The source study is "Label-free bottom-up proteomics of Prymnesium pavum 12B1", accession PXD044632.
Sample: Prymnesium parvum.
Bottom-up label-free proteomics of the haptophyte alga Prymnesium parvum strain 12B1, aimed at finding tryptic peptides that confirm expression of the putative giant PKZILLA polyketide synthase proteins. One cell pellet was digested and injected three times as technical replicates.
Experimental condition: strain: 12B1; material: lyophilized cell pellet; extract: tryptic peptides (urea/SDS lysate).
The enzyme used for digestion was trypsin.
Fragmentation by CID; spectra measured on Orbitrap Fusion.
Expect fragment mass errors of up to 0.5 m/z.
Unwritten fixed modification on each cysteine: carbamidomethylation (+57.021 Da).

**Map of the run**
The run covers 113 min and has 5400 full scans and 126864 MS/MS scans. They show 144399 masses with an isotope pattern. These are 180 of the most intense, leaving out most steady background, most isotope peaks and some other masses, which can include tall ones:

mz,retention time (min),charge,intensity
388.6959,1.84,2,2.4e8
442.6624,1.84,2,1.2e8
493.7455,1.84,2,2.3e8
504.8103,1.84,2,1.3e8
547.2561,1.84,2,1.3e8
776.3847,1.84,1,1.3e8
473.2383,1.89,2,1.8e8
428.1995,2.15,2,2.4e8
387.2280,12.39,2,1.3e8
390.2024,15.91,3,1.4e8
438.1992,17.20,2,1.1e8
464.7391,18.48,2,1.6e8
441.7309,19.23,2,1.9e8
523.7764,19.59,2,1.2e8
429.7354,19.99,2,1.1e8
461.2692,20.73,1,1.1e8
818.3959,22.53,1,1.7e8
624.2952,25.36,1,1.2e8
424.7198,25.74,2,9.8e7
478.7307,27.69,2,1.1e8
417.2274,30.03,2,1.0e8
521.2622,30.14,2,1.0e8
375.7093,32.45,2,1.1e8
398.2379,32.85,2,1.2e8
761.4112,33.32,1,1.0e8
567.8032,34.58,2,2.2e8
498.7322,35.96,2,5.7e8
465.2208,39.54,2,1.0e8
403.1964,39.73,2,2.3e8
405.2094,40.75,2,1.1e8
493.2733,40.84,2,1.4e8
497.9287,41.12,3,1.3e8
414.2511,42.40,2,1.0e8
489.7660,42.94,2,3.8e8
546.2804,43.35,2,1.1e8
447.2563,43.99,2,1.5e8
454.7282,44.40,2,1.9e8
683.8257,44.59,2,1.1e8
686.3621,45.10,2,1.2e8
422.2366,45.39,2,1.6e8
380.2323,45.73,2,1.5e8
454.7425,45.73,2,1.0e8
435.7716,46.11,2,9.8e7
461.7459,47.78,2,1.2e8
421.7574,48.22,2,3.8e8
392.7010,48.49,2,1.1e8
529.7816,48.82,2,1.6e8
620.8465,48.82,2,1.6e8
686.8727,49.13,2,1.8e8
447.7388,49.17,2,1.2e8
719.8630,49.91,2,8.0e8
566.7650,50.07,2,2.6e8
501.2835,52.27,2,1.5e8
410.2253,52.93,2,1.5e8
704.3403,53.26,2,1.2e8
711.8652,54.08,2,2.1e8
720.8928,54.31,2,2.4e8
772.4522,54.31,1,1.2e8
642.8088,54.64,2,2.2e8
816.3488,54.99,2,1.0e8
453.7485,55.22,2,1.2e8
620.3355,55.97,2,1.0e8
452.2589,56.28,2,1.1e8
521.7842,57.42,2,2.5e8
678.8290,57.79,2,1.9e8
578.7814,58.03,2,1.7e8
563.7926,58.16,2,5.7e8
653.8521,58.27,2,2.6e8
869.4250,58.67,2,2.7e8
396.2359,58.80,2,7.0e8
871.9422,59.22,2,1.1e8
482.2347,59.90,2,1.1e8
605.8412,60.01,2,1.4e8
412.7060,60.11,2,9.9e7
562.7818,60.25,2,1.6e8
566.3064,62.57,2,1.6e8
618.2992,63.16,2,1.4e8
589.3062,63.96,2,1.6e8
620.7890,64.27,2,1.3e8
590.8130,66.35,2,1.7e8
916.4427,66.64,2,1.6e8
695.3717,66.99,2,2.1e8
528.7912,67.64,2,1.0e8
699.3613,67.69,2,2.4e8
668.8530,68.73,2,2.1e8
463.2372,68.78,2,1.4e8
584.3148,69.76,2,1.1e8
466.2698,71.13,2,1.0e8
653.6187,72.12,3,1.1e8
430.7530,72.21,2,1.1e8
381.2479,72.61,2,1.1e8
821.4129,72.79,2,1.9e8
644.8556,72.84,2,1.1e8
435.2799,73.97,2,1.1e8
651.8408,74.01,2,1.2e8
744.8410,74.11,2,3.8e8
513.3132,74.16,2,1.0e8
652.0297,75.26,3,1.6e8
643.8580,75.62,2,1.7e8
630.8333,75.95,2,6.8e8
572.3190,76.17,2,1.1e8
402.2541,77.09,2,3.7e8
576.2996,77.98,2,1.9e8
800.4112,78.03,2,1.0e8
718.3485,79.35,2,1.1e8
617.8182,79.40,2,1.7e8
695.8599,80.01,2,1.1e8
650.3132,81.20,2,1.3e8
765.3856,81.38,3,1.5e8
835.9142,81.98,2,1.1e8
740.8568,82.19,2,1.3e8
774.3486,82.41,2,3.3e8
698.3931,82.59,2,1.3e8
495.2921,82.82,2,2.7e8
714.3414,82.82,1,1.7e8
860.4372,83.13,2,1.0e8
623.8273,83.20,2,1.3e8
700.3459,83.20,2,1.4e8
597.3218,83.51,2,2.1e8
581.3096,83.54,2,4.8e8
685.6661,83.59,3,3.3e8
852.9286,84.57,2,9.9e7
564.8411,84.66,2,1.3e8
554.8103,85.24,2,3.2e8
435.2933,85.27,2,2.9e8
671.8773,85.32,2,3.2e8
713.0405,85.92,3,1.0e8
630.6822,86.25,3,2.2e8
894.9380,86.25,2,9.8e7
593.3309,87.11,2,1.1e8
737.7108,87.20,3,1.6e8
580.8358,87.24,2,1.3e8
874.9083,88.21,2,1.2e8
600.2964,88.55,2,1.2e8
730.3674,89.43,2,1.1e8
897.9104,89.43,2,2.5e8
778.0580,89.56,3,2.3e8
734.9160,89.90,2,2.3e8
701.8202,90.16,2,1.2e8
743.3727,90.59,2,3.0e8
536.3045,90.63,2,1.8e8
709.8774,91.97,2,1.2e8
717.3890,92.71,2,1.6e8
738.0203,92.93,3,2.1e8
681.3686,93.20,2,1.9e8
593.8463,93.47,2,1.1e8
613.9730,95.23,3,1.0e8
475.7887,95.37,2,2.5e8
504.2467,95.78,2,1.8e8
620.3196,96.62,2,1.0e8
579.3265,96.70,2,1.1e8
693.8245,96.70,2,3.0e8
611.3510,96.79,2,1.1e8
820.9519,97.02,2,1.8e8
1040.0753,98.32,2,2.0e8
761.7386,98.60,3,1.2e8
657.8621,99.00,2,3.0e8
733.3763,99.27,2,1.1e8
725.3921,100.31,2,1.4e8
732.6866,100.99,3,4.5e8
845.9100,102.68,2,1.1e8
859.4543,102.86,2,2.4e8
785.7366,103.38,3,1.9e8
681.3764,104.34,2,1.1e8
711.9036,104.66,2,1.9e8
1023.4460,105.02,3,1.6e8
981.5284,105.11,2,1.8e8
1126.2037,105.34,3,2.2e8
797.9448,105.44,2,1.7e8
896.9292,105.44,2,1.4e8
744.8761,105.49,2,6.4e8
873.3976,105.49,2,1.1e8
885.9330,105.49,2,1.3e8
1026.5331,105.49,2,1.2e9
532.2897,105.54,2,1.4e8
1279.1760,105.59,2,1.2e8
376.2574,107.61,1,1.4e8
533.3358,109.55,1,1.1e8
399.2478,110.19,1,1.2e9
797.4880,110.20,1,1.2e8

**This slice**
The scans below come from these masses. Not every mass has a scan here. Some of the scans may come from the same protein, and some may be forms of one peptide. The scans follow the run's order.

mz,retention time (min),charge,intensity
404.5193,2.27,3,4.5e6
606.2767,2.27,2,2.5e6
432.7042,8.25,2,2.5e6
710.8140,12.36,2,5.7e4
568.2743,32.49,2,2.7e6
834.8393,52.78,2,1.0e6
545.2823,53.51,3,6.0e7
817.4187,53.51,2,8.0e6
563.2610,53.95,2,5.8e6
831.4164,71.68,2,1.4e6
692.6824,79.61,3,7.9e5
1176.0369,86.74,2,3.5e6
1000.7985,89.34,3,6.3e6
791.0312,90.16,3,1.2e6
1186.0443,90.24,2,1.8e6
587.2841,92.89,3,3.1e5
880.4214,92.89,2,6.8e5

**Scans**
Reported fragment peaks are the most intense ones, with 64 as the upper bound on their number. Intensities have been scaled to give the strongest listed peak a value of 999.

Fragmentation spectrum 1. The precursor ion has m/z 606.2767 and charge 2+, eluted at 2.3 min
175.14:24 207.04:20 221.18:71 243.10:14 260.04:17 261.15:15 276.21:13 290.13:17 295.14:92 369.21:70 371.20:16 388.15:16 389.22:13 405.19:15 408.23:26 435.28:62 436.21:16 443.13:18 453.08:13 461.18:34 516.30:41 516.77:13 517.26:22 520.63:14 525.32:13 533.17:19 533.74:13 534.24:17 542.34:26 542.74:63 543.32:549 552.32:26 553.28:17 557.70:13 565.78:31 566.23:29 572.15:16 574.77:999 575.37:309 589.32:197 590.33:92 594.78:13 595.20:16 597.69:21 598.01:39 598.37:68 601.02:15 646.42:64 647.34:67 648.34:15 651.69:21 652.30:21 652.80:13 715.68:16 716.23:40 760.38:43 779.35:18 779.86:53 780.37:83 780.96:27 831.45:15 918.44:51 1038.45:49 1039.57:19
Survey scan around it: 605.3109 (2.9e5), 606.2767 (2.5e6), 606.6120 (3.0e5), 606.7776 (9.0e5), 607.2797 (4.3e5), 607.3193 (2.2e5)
Ions assigned: 175.14 is y1 | 295.14 is b2 | 435.28 is b4-H2O | 436.21 is b4-H2O iso1 | 566.23 is b5 | 589.32 is y5 | 590.33 is y5 iso1 | 646.42 is y6 | 652.30 is a7
Peptide candidates:
* M(ox)M(ox)SALGGNKDR - 90%
Source protein: Uncharacterized protein (AB1Y20_008974, A0AB34K2I1)

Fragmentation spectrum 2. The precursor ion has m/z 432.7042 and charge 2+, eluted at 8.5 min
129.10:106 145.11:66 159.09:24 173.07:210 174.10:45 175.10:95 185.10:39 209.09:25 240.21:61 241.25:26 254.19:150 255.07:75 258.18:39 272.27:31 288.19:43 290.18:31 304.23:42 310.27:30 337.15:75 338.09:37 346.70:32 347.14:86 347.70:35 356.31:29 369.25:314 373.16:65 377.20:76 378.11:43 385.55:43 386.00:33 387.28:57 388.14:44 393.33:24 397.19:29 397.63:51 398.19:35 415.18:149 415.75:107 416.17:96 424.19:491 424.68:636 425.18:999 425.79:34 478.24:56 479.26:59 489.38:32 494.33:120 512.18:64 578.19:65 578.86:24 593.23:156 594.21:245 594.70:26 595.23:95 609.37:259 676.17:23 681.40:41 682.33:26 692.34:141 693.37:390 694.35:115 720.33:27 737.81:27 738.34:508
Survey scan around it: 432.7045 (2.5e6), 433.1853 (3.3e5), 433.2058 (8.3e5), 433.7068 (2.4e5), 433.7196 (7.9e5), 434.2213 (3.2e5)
Ions assigned: 145.11 is a2 | 173.07 is b2 | 175.10 is y1 | 254.19 is b3-H2O | 290.18 is y2 | 347.14 is y6++ | 369.25 is b4-H2O | 377.20 is y3 | 387.28 is b4 | 424.68 is parent-NH3++ | 478.24 is y4 | 593.23 is y5 | 692.34 is y6
Peptide candidates:
* ATVDTSDR - 99%
Source protein: Uncharacterized protein (AB1Y20_008974, A0AB34K2I1)

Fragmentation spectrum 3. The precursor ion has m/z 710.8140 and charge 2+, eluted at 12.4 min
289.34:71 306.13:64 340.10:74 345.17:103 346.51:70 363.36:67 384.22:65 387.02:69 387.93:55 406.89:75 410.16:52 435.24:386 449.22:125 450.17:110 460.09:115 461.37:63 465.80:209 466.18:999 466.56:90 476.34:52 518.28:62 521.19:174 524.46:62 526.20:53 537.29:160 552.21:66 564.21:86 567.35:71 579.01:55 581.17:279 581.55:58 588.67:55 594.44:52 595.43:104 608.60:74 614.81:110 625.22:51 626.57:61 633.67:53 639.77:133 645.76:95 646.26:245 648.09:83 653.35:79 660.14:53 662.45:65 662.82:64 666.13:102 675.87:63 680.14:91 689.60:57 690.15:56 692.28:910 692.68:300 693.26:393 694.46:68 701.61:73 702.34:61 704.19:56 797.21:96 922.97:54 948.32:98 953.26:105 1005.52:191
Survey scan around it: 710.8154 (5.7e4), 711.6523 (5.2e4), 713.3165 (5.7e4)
Ions assigned: 345.17 is y3-H2O | 465.80 is y9-H2O++ | 521.19 is y5 | 552.21 is b7-H2O | 639.77 is y13++ | 948.32 is y9 | 953.26 is b11-H2O | 1005.52 is y10
Peptide candidates:
* AAEGSGPSDQASTSR - 90%
Source protein: ZN622/Rei1/Reh1 zinc finger C2H2-type domain-containing protein (AB1Y20_019324, A0AB34JQW6)

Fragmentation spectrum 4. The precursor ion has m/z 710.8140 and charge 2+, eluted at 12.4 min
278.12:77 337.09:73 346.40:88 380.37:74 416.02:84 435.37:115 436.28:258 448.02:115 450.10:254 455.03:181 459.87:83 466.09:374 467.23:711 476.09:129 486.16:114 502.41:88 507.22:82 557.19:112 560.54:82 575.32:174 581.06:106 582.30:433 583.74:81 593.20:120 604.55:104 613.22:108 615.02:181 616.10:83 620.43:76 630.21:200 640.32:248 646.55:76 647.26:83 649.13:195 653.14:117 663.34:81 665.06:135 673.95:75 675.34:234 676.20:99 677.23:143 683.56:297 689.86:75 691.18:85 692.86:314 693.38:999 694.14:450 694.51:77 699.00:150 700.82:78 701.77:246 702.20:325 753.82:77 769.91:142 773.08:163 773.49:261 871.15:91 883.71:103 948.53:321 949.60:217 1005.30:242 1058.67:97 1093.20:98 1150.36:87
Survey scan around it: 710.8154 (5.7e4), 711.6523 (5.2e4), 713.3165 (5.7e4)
Ions assigned: 416.02 is b5 | 450.10 is y4 | 455.03 is b6-H2O | 575.32 is y12++ | 649.13 is y6 | 675.34 is y14++ | 701.77 is parent-H2O++ | 948.53 is y9 | 949.60 is y9 iso1 | 1005.30 is y10
Peptide candidates:
* AAEGSGPSDQASTSR - 99%
Source protein: ZN622/Rei1/Reh1 zinc finger C2H2-type domain-containing protein (AB1Y20_019324, A0AB34JQW6)

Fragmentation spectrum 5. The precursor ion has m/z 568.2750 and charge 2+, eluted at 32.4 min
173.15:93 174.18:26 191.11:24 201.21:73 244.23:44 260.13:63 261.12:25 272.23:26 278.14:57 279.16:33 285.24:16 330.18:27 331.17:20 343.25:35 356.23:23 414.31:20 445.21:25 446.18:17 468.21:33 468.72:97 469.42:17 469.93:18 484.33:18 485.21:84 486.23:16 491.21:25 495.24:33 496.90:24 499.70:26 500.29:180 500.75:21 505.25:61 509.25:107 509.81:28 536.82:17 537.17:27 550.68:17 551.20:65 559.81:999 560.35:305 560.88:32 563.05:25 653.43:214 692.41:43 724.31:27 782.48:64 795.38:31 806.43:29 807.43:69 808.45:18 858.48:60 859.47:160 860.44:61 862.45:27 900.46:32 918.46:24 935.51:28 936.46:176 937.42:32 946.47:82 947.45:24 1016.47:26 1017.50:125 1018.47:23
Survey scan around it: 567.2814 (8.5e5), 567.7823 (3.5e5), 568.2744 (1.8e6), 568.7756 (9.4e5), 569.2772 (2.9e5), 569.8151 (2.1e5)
Ions assigned: 173.15 is a2 or y2-H2O | 191.11 is y2 | 201.21 is b2 | 260.13 is y3-H2O | 278.14 is y3 | 330.18 is b3 | 445.21 is b4 | 484.33 is b5-H2O | 806.43 is y8 | 858.48 is b8 | 918.46 is y9-NH3 | 935.51 is y9 | 1016.47 is b10
Peptide candidates:
* SLEDGKEVSAT - 99%
Source protein: Uncharacterized protein (AB1Y20_008974, A0AB34K2I1)

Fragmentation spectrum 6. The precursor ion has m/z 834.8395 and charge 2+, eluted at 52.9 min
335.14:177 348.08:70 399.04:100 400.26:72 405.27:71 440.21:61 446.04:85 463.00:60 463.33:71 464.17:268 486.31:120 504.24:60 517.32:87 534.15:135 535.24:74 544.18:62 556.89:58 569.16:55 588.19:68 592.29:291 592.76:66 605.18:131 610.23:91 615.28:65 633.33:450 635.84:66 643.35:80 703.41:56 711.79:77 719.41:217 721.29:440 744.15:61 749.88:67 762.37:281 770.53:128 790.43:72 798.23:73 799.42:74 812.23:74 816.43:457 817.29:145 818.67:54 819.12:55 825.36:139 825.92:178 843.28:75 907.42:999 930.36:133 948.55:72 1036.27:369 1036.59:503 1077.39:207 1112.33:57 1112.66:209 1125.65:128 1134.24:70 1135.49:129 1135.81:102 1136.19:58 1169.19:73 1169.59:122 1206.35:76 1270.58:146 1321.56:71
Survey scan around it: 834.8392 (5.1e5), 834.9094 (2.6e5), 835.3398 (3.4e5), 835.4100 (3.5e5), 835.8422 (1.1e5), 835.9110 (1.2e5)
Ions assigned: 335.14 is y2 | 348.08 is b3 | 463.33 is b4 | 464.17 is y3 | 517.32 is y4-H2O | 534.15 is b5 | 535.24 is y4 | 592.29 is y5 | 615.28 is b6-H2O | 633.33 is b6 | 721.29 is y6 | 762.37 is b7 | 825.92 is parent-H2O++ | 907.42 is y8 | 930.36 is b9-H2O | 1036.59 is y9 | 1077.39 is b10 | 1135.49 is y10 | 1321.56 is y12
Peptide candidates:
* FAEDAVEGEEGAECR - 99%
Source protein: Acylphosphatase (AB1Y20_013662, A0AB34IJL9)

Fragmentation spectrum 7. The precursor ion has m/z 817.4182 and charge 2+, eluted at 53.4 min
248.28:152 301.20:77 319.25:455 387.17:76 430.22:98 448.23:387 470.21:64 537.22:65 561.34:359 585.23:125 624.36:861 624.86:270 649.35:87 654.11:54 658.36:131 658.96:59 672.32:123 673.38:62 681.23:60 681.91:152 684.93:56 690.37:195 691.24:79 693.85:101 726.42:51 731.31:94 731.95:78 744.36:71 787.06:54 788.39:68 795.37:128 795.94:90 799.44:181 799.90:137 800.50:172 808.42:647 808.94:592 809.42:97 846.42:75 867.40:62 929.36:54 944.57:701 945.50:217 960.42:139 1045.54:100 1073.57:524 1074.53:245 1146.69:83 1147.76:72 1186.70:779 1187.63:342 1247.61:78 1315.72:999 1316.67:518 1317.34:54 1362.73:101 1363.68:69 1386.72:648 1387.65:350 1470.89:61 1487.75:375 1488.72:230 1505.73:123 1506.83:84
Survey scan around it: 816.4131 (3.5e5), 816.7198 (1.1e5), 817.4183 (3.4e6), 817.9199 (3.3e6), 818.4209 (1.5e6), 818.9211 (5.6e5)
Relative to scan 2, the neutral mass is about 769.43 Da heavier. The peaks in common include that scan's b4. Shifted by that mass: that scan's y1 to 944.57 (y8 here), y3 to 1146.69 (y10 here), y4 to 1247.61 (y11 here), y5 to 1362.73 (y12 here).
Ions assigned: 248.28 is y2 | 301.20 is y3-H2O | 319.25 is y3 | 387.17 is b4 | 430.22 is y4-H2O | 448.23 is y4 | 470.21 is b5-H2O | 561.34 is y5 | 624.36 is y11++ | 658.36 is b12++ | 672.32 is b7-H2O | 673.38 is b7-H2O iso1 | 681.91 is y12++ | 690.37 is b7 | 691.24 is b7 iso1 | 693.85 is b13++ | 731.31 is y13++ | 744.36 is b14++ | 788.39 is y7 | 808.42 is parent-H2O++ | 846.42 is b8 | 944.57 is y8 | 945.50 is y8 iso1 | 960.42 is b9 | 1045.54 is a10 | 1073.57 is b10 | 1074.53 is b10 iso1 | 1146.69 is y10 | 1147.76 is y10 iso1 | 1186.70 is b11 | 1187.63 is b11 iso1 | 1247.61 is y11 | 1315.72 is b12 | 1316.67 is b12 iso1 | 1362.73 is y12 | 1363.68 is y12 iso1 | 1386.72 is b13 | 1387.65 is b13 iso1 | 1470.89 is b14-NH3 | 1487.75 is b14 | 1488.72 is b14 iso1
Peptide candidates:
* ATVDTSDRNILEATK - 99%
Source protein: Uncharacterized protein (AB1Y20_008974, A0AB34K2I1)

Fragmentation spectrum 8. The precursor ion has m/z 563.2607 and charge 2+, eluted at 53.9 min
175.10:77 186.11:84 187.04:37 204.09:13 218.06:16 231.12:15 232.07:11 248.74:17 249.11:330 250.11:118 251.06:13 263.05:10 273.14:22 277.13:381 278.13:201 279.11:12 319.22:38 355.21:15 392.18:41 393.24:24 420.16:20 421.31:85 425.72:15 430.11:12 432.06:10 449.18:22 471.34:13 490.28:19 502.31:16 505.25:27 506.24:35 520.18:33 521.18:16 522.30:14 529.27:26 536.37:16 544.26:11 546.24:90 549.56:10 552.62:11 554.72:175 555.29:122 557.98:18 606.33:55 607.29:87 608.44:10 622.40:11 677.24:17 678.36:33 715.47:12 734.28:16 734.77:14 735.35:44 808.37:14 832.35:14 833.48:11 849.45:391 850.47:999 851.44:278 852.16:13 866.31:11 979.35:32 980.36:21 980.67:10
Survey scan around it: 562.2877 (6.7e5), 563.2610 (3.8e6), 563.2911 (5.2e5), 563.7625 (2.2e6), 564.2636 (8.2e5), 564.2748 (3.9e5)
Ions assigned: 249.11 is a2 | 277.13 is b2 | 319.22 is y3 | 392.18 is b3 | 421.31 is a4 | 449.18 is b4 | 505.25 is y4 | 520.18 is b5 | 606.33 is y5 | 849.45 is y8 | 979.35 is b9 | 980.36 is b9 iso1
Peptide candidates:
* FEN(deam)GATWTAK - 98%
Source protein: Uncharacterized protein (AB1Y20_008974, A0AB34K2I1)

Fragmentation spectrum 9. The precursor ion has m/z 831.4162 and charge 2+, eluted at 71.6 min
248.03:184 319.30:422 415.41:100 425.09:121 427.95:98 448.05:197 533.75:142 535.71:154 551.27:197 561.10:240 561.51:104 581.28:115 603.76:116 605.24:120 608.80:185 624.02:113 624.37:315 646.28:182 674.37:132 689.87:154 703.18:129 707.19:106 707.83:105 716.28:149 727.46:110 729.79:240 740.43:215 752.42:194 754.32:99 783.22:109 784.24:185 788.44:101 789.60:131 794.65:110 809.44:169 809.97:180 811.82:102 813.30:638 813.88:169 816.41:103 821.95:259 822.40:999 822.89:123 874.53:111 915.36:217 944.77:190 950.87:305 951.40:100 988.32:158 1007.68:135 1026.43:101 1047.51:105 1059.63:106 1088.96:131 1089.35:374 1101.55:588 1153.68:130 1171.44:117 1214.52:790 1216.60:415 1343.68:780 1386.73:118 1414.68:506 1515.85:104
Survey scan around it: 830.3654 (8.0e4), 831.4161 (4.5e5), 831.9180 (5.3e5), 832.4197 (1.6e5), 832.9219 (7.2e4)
Against scan 7, the neutral mass is about 28.00 Da heavier. The peaks in common include that scan's y2, y3, y4, y5, y7, y8 and y11++. Moved by the same mass: scan 7's b4 to 415.41, b8 to 874.53, b9 to 988.32, b10 to 1101.55, b11 to 1214.52.
Ions assigned: 248.03 is y2 | 319.30 is y3 | 415.41 is b4 | 448.05 is y4 | 561.10 is y5 | 624.37 is y11++ | 674.37 is y6 | 788.44 is y7 | 822.40 is parent-H2O++ | 874.53 is b8 | 944.77 is y8 | 988.32 is b9 | 1059.63 is y9 | 1101.55 is b10 | 1214.52 is b11 | 1343.68 is b12 | 1414.68 is b13 | 1515.85 is b14
Peptide candidates:
* (fo)-ATVDTSDRNILEATK - 90%
Source protein: Uncharacterized protein (AB1Y20_008974, A0AB34K2I1)

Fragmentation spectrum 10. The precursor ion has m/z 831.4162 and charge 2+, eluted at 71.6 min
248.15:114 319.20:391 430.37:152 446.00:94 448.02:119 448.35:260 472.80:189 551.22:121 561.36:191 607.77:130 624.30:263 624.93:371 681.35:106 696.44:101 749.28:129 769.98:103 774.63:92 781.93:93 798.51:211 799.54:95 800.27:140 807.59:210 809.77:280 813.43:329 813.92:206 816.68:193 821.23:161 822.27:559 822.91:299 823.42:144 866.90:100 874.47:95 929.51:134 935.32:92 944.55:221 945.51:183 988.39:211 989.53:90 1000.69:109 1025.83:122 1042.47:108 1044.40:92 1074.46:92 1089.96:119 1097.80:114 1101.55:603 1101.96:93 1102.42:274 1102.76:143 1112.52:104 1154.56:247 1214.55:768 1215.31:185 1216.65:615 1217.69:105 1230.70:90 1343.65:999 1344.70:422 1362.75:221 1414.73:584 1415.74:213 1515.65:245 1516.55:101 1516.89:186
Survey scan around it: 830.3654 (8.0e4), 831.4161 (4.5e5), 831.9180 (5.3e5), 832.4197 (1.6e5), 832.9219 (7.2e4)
Same precursor as scan 9 and at about the same time. Shared peaks include that scan's b13, b14, y2, y3, y4, y5, y8 and y11++.
Ions assigned: 248.15 is y2 | 319.20 is y3 | 448.35 is y4 | 472.80 is y8++ | 551.22 is b10++ | 561.36 is y5 | 607.77 is b11++ | 624.30 is y11++ | 781.93 is y14++ | 822.27 is parent-H2O++ | 874.47 is b8 | 944.55 is y8 | 988.39 is b9 | 989.53 is b9 iso1 | 1101.55 is b10 | 1214.55 is b11 | 1343.65 is b12 | 1344.70 is b12 iso1 | 1362.75 is y12 | 1414.73 is b13 | 1415.74 is b13 iso1 | 1515.65 is b14 | 1516.55 is b14 iso1
Peptide candidates:
* (fo)-ATVDTSDRNILEATK - 90%
Source protein: Uncharacterized protein (AB1Y20_008974, A0AB34K2I1)

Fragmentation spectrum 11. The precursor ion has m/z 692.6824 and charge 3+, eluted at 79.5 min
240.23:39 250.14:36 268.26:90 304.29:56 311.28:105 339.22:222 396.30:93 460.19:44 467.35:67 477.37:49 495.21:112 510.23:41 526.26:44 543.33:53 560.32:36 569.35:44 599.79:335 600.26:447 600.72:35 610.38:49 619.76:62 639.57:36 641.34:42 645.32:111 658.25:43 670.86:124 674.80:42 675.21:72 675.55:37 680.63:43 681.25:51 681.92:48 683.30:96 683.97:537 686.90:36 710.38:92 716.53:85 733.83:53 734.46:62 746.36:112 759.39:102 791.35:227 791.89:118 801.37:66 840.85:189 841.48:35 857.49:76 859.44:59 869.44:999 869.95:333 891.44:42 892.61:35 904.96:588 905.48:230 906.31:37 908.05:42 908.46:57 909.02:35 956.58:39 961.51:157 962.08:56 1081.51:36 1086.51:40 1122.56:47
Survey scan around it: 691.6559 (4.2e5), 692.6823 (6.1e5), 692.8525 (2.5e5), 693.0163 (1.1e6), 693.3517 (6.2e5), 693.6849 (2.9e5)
Ions assigned: 240.23 is a3 | 250.14 is b3-H2O | 268.26 is b3 | 311.28 is a4 | 339.22 is b4 | 396.30 is b5 | 467.35 is a6 | 477.37 is b6-H2O | 495.21 is b6 | 569.35 is y10++ | 610.38 is b7 | 619.76 is y11++ | 645.32 is y6 | 716.53 is b14++ | 733.83 is y13++ | 759.39 is y7 | 791.35 is y14++ | 840.85 is y15++ | 869.44 is y16++ | 904.96 is y17++ | 961.51 is y18++
Peptide candidates:
* GPLAGVDDLTQLHNPQSSAR - 99%
Source protein: CRAL-TRIO domain-containing protein (AB1Y20_004020, A0AB34J8N9)

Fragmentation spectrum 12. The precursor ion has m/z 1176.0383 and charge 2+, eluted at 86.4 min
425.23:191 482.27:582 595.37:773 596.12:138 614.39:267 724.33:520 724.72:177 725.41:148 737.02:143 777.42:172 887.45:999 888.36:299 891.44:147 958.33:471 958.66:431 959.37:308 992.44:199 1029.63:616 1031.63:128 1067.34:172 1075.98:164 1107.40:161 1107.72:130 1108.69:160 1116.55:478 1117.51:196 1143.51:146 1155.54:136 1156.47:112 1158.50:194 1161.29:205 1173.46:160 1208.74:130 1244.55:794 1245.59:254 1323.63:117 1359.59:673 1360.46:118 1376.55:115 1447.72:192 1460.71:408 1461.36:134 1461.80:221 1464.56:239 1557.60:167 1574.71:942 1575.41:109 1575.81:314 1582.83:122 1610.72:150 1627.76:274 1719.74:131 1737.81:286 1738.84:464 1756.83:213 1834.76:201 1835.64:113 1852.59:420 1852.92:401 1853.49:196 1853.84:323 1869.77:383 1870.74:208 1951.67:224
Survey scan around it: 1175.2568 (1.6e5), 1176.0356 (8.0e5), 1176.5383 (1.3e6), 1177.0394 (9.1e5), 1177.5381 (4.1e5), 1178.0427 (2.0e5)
Ions assigned: 425.23 is y3 | 482.27 is y4 | 595.37 is y5 | 614.39 is b6 | 724.33 is y6 | 777.42 is b7 | 887.45 is y7 | 888.36 is y7 iso1 | 891.44 is b8 | 958.33 is y8 | 992.44 is b9 | 1029.63 is y9 | 1031.63 is y19-H2O++ | 1075.98 is y20++ | 1107.40 is b10 | 1116.55 is y10 | 1117.51 is y10 iso1 | 1155.54 is y11-H2O | 1156.47 is y11-H2O iso1 | 1173.46 is y11 | 1244.55 is y12 | 1245.59 is y12 iso1 | 1359.59 is y13 | 1360.46 is y13 iso1 | 1376.55 is b14-NH3 | 1447.72 is b15-NH3 | 1460.71 is y14 | 1464.56 is b15 | 1557.60 is y15-NH3 | 1574.71 is y15 | 1610.72 is b16-NH3 | 1627.76 is b16 | 1719.74 is y16-H2O | 1737.81 is y16 | 1738.84 is b17-H2O | 1756.83 is b17 | 1834.76 is y17-H2O | 1835.64 is y17-H2O iso1 | 1852.59 is y17 | 1869.77 is b18 | 1870.74 is b18 iso1 | 1951.67 is y18
Peptide candidates:
* ISAQVDYNTDAGSAAYELGYSR - 99%
Source protein: Uncharacterized protein (AB1Y20_008974, A0AB34K2I1)

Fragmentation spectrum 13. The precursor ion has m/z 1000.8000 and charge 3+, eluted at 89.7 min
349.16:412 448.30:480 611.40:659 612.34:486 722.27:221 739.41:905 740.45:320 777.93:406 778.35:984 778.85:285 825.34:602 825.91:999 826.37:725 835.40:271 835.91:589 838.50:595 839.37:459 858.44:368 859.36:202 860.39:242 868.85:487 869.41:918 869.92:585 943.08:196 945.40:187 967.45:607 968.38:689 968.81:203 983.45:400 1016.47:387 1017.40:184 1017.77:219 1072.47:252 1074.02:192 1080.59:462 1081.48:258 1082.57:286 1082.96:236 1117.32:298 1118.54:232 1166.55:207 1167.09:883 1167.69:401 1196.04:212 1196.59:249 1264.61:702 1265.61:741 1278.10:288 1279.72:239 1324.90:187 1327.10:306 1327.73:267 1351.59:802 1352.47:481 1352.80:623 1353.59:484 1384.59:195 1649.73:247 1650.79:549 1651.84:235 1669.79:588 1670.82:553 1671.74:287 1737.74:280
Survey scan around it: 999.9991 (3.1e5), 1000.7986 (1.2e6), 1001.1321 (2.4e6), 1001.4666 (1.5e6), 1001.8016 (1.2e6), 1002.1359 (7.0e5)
Ions assigned: 349.16 is y3 | 448.30 is y4 | 611.40 is y5 | 739.41 is y6 | 740.45 is y6 iso1 | 825.34 is y14++ | 838.50 is y7 | 858.44 is b8 | 859.36 is b8 iso1 | 860.39 is y15-NH3++ or y15-H2O++ | 868.85 is y15++ | 945.40 is b9 | 967.45 is y8 | 1016.47 is b10 | 1017.40 is b10 iso1 | 1017.77 is b19++ | 1072.47 is y19++ | 1080.59 is y9 | 1081.48 is y9 iso1 | 1196.04 is b22++ | 1264.61 is b12 | 1351.59 is b13 | 1352.47 is b13 iso1 | 1384.59 is b25++ | 1649.73 is y14
Peptide candidates:
* SLEDGKEVSATFSPNDNELEVQYVDSK - 99%
Source protein: Uncharacterized protein (AB1Y20_008974, A0AB34K2I1)

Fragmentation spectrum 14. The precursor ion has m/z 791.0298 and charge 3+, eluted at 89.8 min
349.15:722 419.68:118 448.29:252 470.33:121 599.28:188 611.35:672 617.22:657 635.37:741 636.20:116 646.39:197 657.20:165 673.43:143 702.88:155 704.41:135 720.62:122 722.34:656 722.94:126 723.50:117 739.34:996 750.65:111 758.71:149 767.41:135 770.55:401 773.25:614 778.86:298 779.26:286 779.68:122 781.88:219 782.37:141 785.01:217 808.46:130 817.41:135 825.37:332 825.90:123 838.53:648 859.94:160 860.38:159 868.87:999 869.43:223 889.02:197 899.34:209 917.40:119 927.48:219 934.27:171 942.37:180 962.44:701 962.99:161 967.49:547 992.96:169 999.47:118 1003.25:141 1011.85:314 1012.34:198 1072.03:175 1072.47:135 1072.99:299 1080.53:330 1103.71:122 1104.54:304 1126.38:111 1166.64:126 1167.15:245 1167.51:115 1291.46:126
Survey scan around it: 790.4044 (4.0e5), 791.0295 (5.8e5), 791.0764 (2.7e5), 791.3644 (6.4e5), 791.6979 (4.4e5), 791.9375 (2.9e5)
Compared with scan 13, this peptide measures about 629.31 Da lighter. The peaks in common include scan 13's y5, y6, y7, y8, y9, y14++, y15++ and y19++. Shifted by that mass, divided by the ion's charge: scan 13's b12 to 635.37 (b6 here), b13 to 722.34 (b7 here), b19++ to 702.88 (b13++ here).
Ions assigned: 349.15 is y3 | 419.68 is y7++ | 448.29 is y4 | 470.33 is b5-H2O | 611.35 is y5 | 635.37 is b6 | 636.20 is b6 iso1 | 646.39 is b12++ | 702.88 is b13++ | 704.41 is b7-H2O | 722.34 is b7 | 739.34 is y6 | 767.41 is b14++ | 785.01 is parent-H2O+++ | 825.37 is y14++ | 838.53 is y7 | 868.87 is y15++ | 942.37 is y16++ | 962.44 is b17++ | 967.49 is y8 | 992.96 is y17++ | 1011.85 is b18++ | 1072.03 is y19++ | 1080.53 is y9 | 1291.46 is b12
Peptide candidates:
* EVSATFSPNDNELEVQYVDSK - 99%
Source protein: Uncharacterized protein (AB1Y20_008974, A0AB34K2I1)

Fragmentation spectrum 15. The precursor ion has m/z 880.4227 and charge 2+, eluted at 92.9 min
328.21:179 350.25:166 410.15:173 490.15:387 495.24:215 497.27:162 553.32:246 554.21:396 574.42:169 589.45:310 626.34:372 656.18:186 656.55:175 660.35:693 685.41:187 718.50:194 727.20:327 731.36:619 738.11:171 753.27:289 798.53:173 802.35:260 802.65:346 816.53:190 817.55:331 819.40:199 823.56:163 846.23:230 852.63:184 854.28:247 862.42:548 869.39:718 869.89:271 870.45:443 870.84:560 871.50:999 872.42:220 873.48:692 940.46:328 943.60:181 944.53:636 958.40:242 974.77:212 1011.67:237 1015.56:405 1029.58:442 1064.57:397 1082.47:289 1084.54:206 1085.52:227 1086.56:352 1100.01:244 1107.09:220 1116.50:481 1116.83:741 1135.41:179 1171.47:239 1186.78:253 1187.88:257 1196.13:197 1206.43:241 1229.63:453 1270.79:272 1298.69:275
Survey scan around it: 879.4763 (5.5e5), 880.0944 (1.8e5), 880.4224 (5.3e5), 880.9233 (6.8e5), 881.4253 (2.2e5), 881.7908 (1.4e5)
Ions assigned: 490.15 is y4 | 589.45 is y5 | 626.34 is b7-H2O | 660.35 is y6 | 731.36 is y7 | 798.53 is b9-H2O | 802.65 is y8 | 816.53 is b9 | 871.50 is parent-H2O++ | 873.48 is y9 | 940.46 is b11-H2O | 944.53 is y10 | 958.40 is b11 | 1015.56 is y11 | 1029.58 is b12 | 1082.47 is b13-H2O | 1116.83 is y12 | 1171.47 is b14 | 1229.63 is y13 | 1270.79 is b15
Peptide candidates:
* EGEGSAITAAAAAAVDEAR - 99%
Source protein: CRAL-TRIO domain-containing protein (AB1Y20_004020, A0AB34J8N9)

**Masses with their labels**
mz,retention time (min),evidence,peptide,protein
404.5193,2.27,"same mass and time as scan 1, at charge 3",M(ox)M(ox)SALGGNKDR,Uncharacterized protein (A0AB34K2I1)
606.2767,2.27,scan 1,M(ox)M(ox)SALGGNKDR,Uncharacterized protein (A0AB34K2I1)
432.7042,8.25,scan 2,ATVDTSDR,Uncharacterized protein (A0AB34K2I1)
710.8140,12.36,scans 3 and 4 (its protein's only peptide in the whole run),AAEGSGPSDQASTSR,ZN622/Rei1/Reh1 zinc finger C2H2-type domain-containing protein (A0AB34JQW6) (rests on one peptide)
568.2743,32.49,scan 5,SLEDGKEVSAT,Uncharacterized protein (A0AB34K2I1)
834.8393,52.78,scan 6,FAEDAVEGEEGAECR,Acylphosphatase (A0AB34IJL9)
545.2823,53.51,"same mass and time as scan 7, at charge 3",ATVDTSDRNILEATK,Uncharacterized protein (A0AB34K2I1)
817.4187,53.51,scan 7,ATVDTSDRNILEATK,Uncharacterized protein (A0AB34K2I1)
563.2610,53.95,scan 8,FEN(deam)GATWTAK,Uncharacterized protein (A0AB34K2I1)
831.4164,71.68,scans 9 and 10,(fo)-ATVDTSDRNILEATK,Uncharacterized protein (A0AB34K2I1)
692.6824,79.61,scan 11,GPLAGVDDLTQLHNPQSSAR,CRAL-TRIO domain-containing protein (A0AB34J8N9)
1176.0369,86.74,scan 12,ISAQVDYNTDAGSAAYELGYSR,Uncharacterized protein (A0AB34K2I1)
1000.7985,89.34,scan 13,SLEDGKEVSATFSPNDNELEVQYVDSK,Uncharacterized protein (A0AB34K2I1)
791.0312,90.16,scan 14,EVSATFSPNDNELEVQYVDSK,Uncharacterized protein (A0AB34K2I1)
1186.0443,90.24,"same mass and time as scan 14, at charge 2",EVSATFSPNDNELEVQYVDSK,Uncharacterized protein (A0AB34K2I1)
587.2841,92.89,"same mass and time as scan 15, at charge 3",EGEGSAITAAAAAAVDEAR,CRAL-TRIO domain-containing protein (A0AB34J8N9)
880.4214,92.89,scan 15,EGEGSAITAAAAAAVDEAR,CRAL-TRIO domain-containing protein (A0AB34J8N9)

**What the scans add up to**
- Scans 1, 2, 5, 7, 8, 9, 10, 12, 13 and 14: 8 peptides of Uncharacterized protein (AB1Y20_008974, A0AB34K2I1). These scans cover residues 152-236 of its 245 residues.
- Scans 11 and 15: 2 peptides of CRAL-TRIO domain-containing protein (AB1Y20_004020, A0AB34J8N9). These scans cover residues 95-113 and 275-294 of its 306 residues.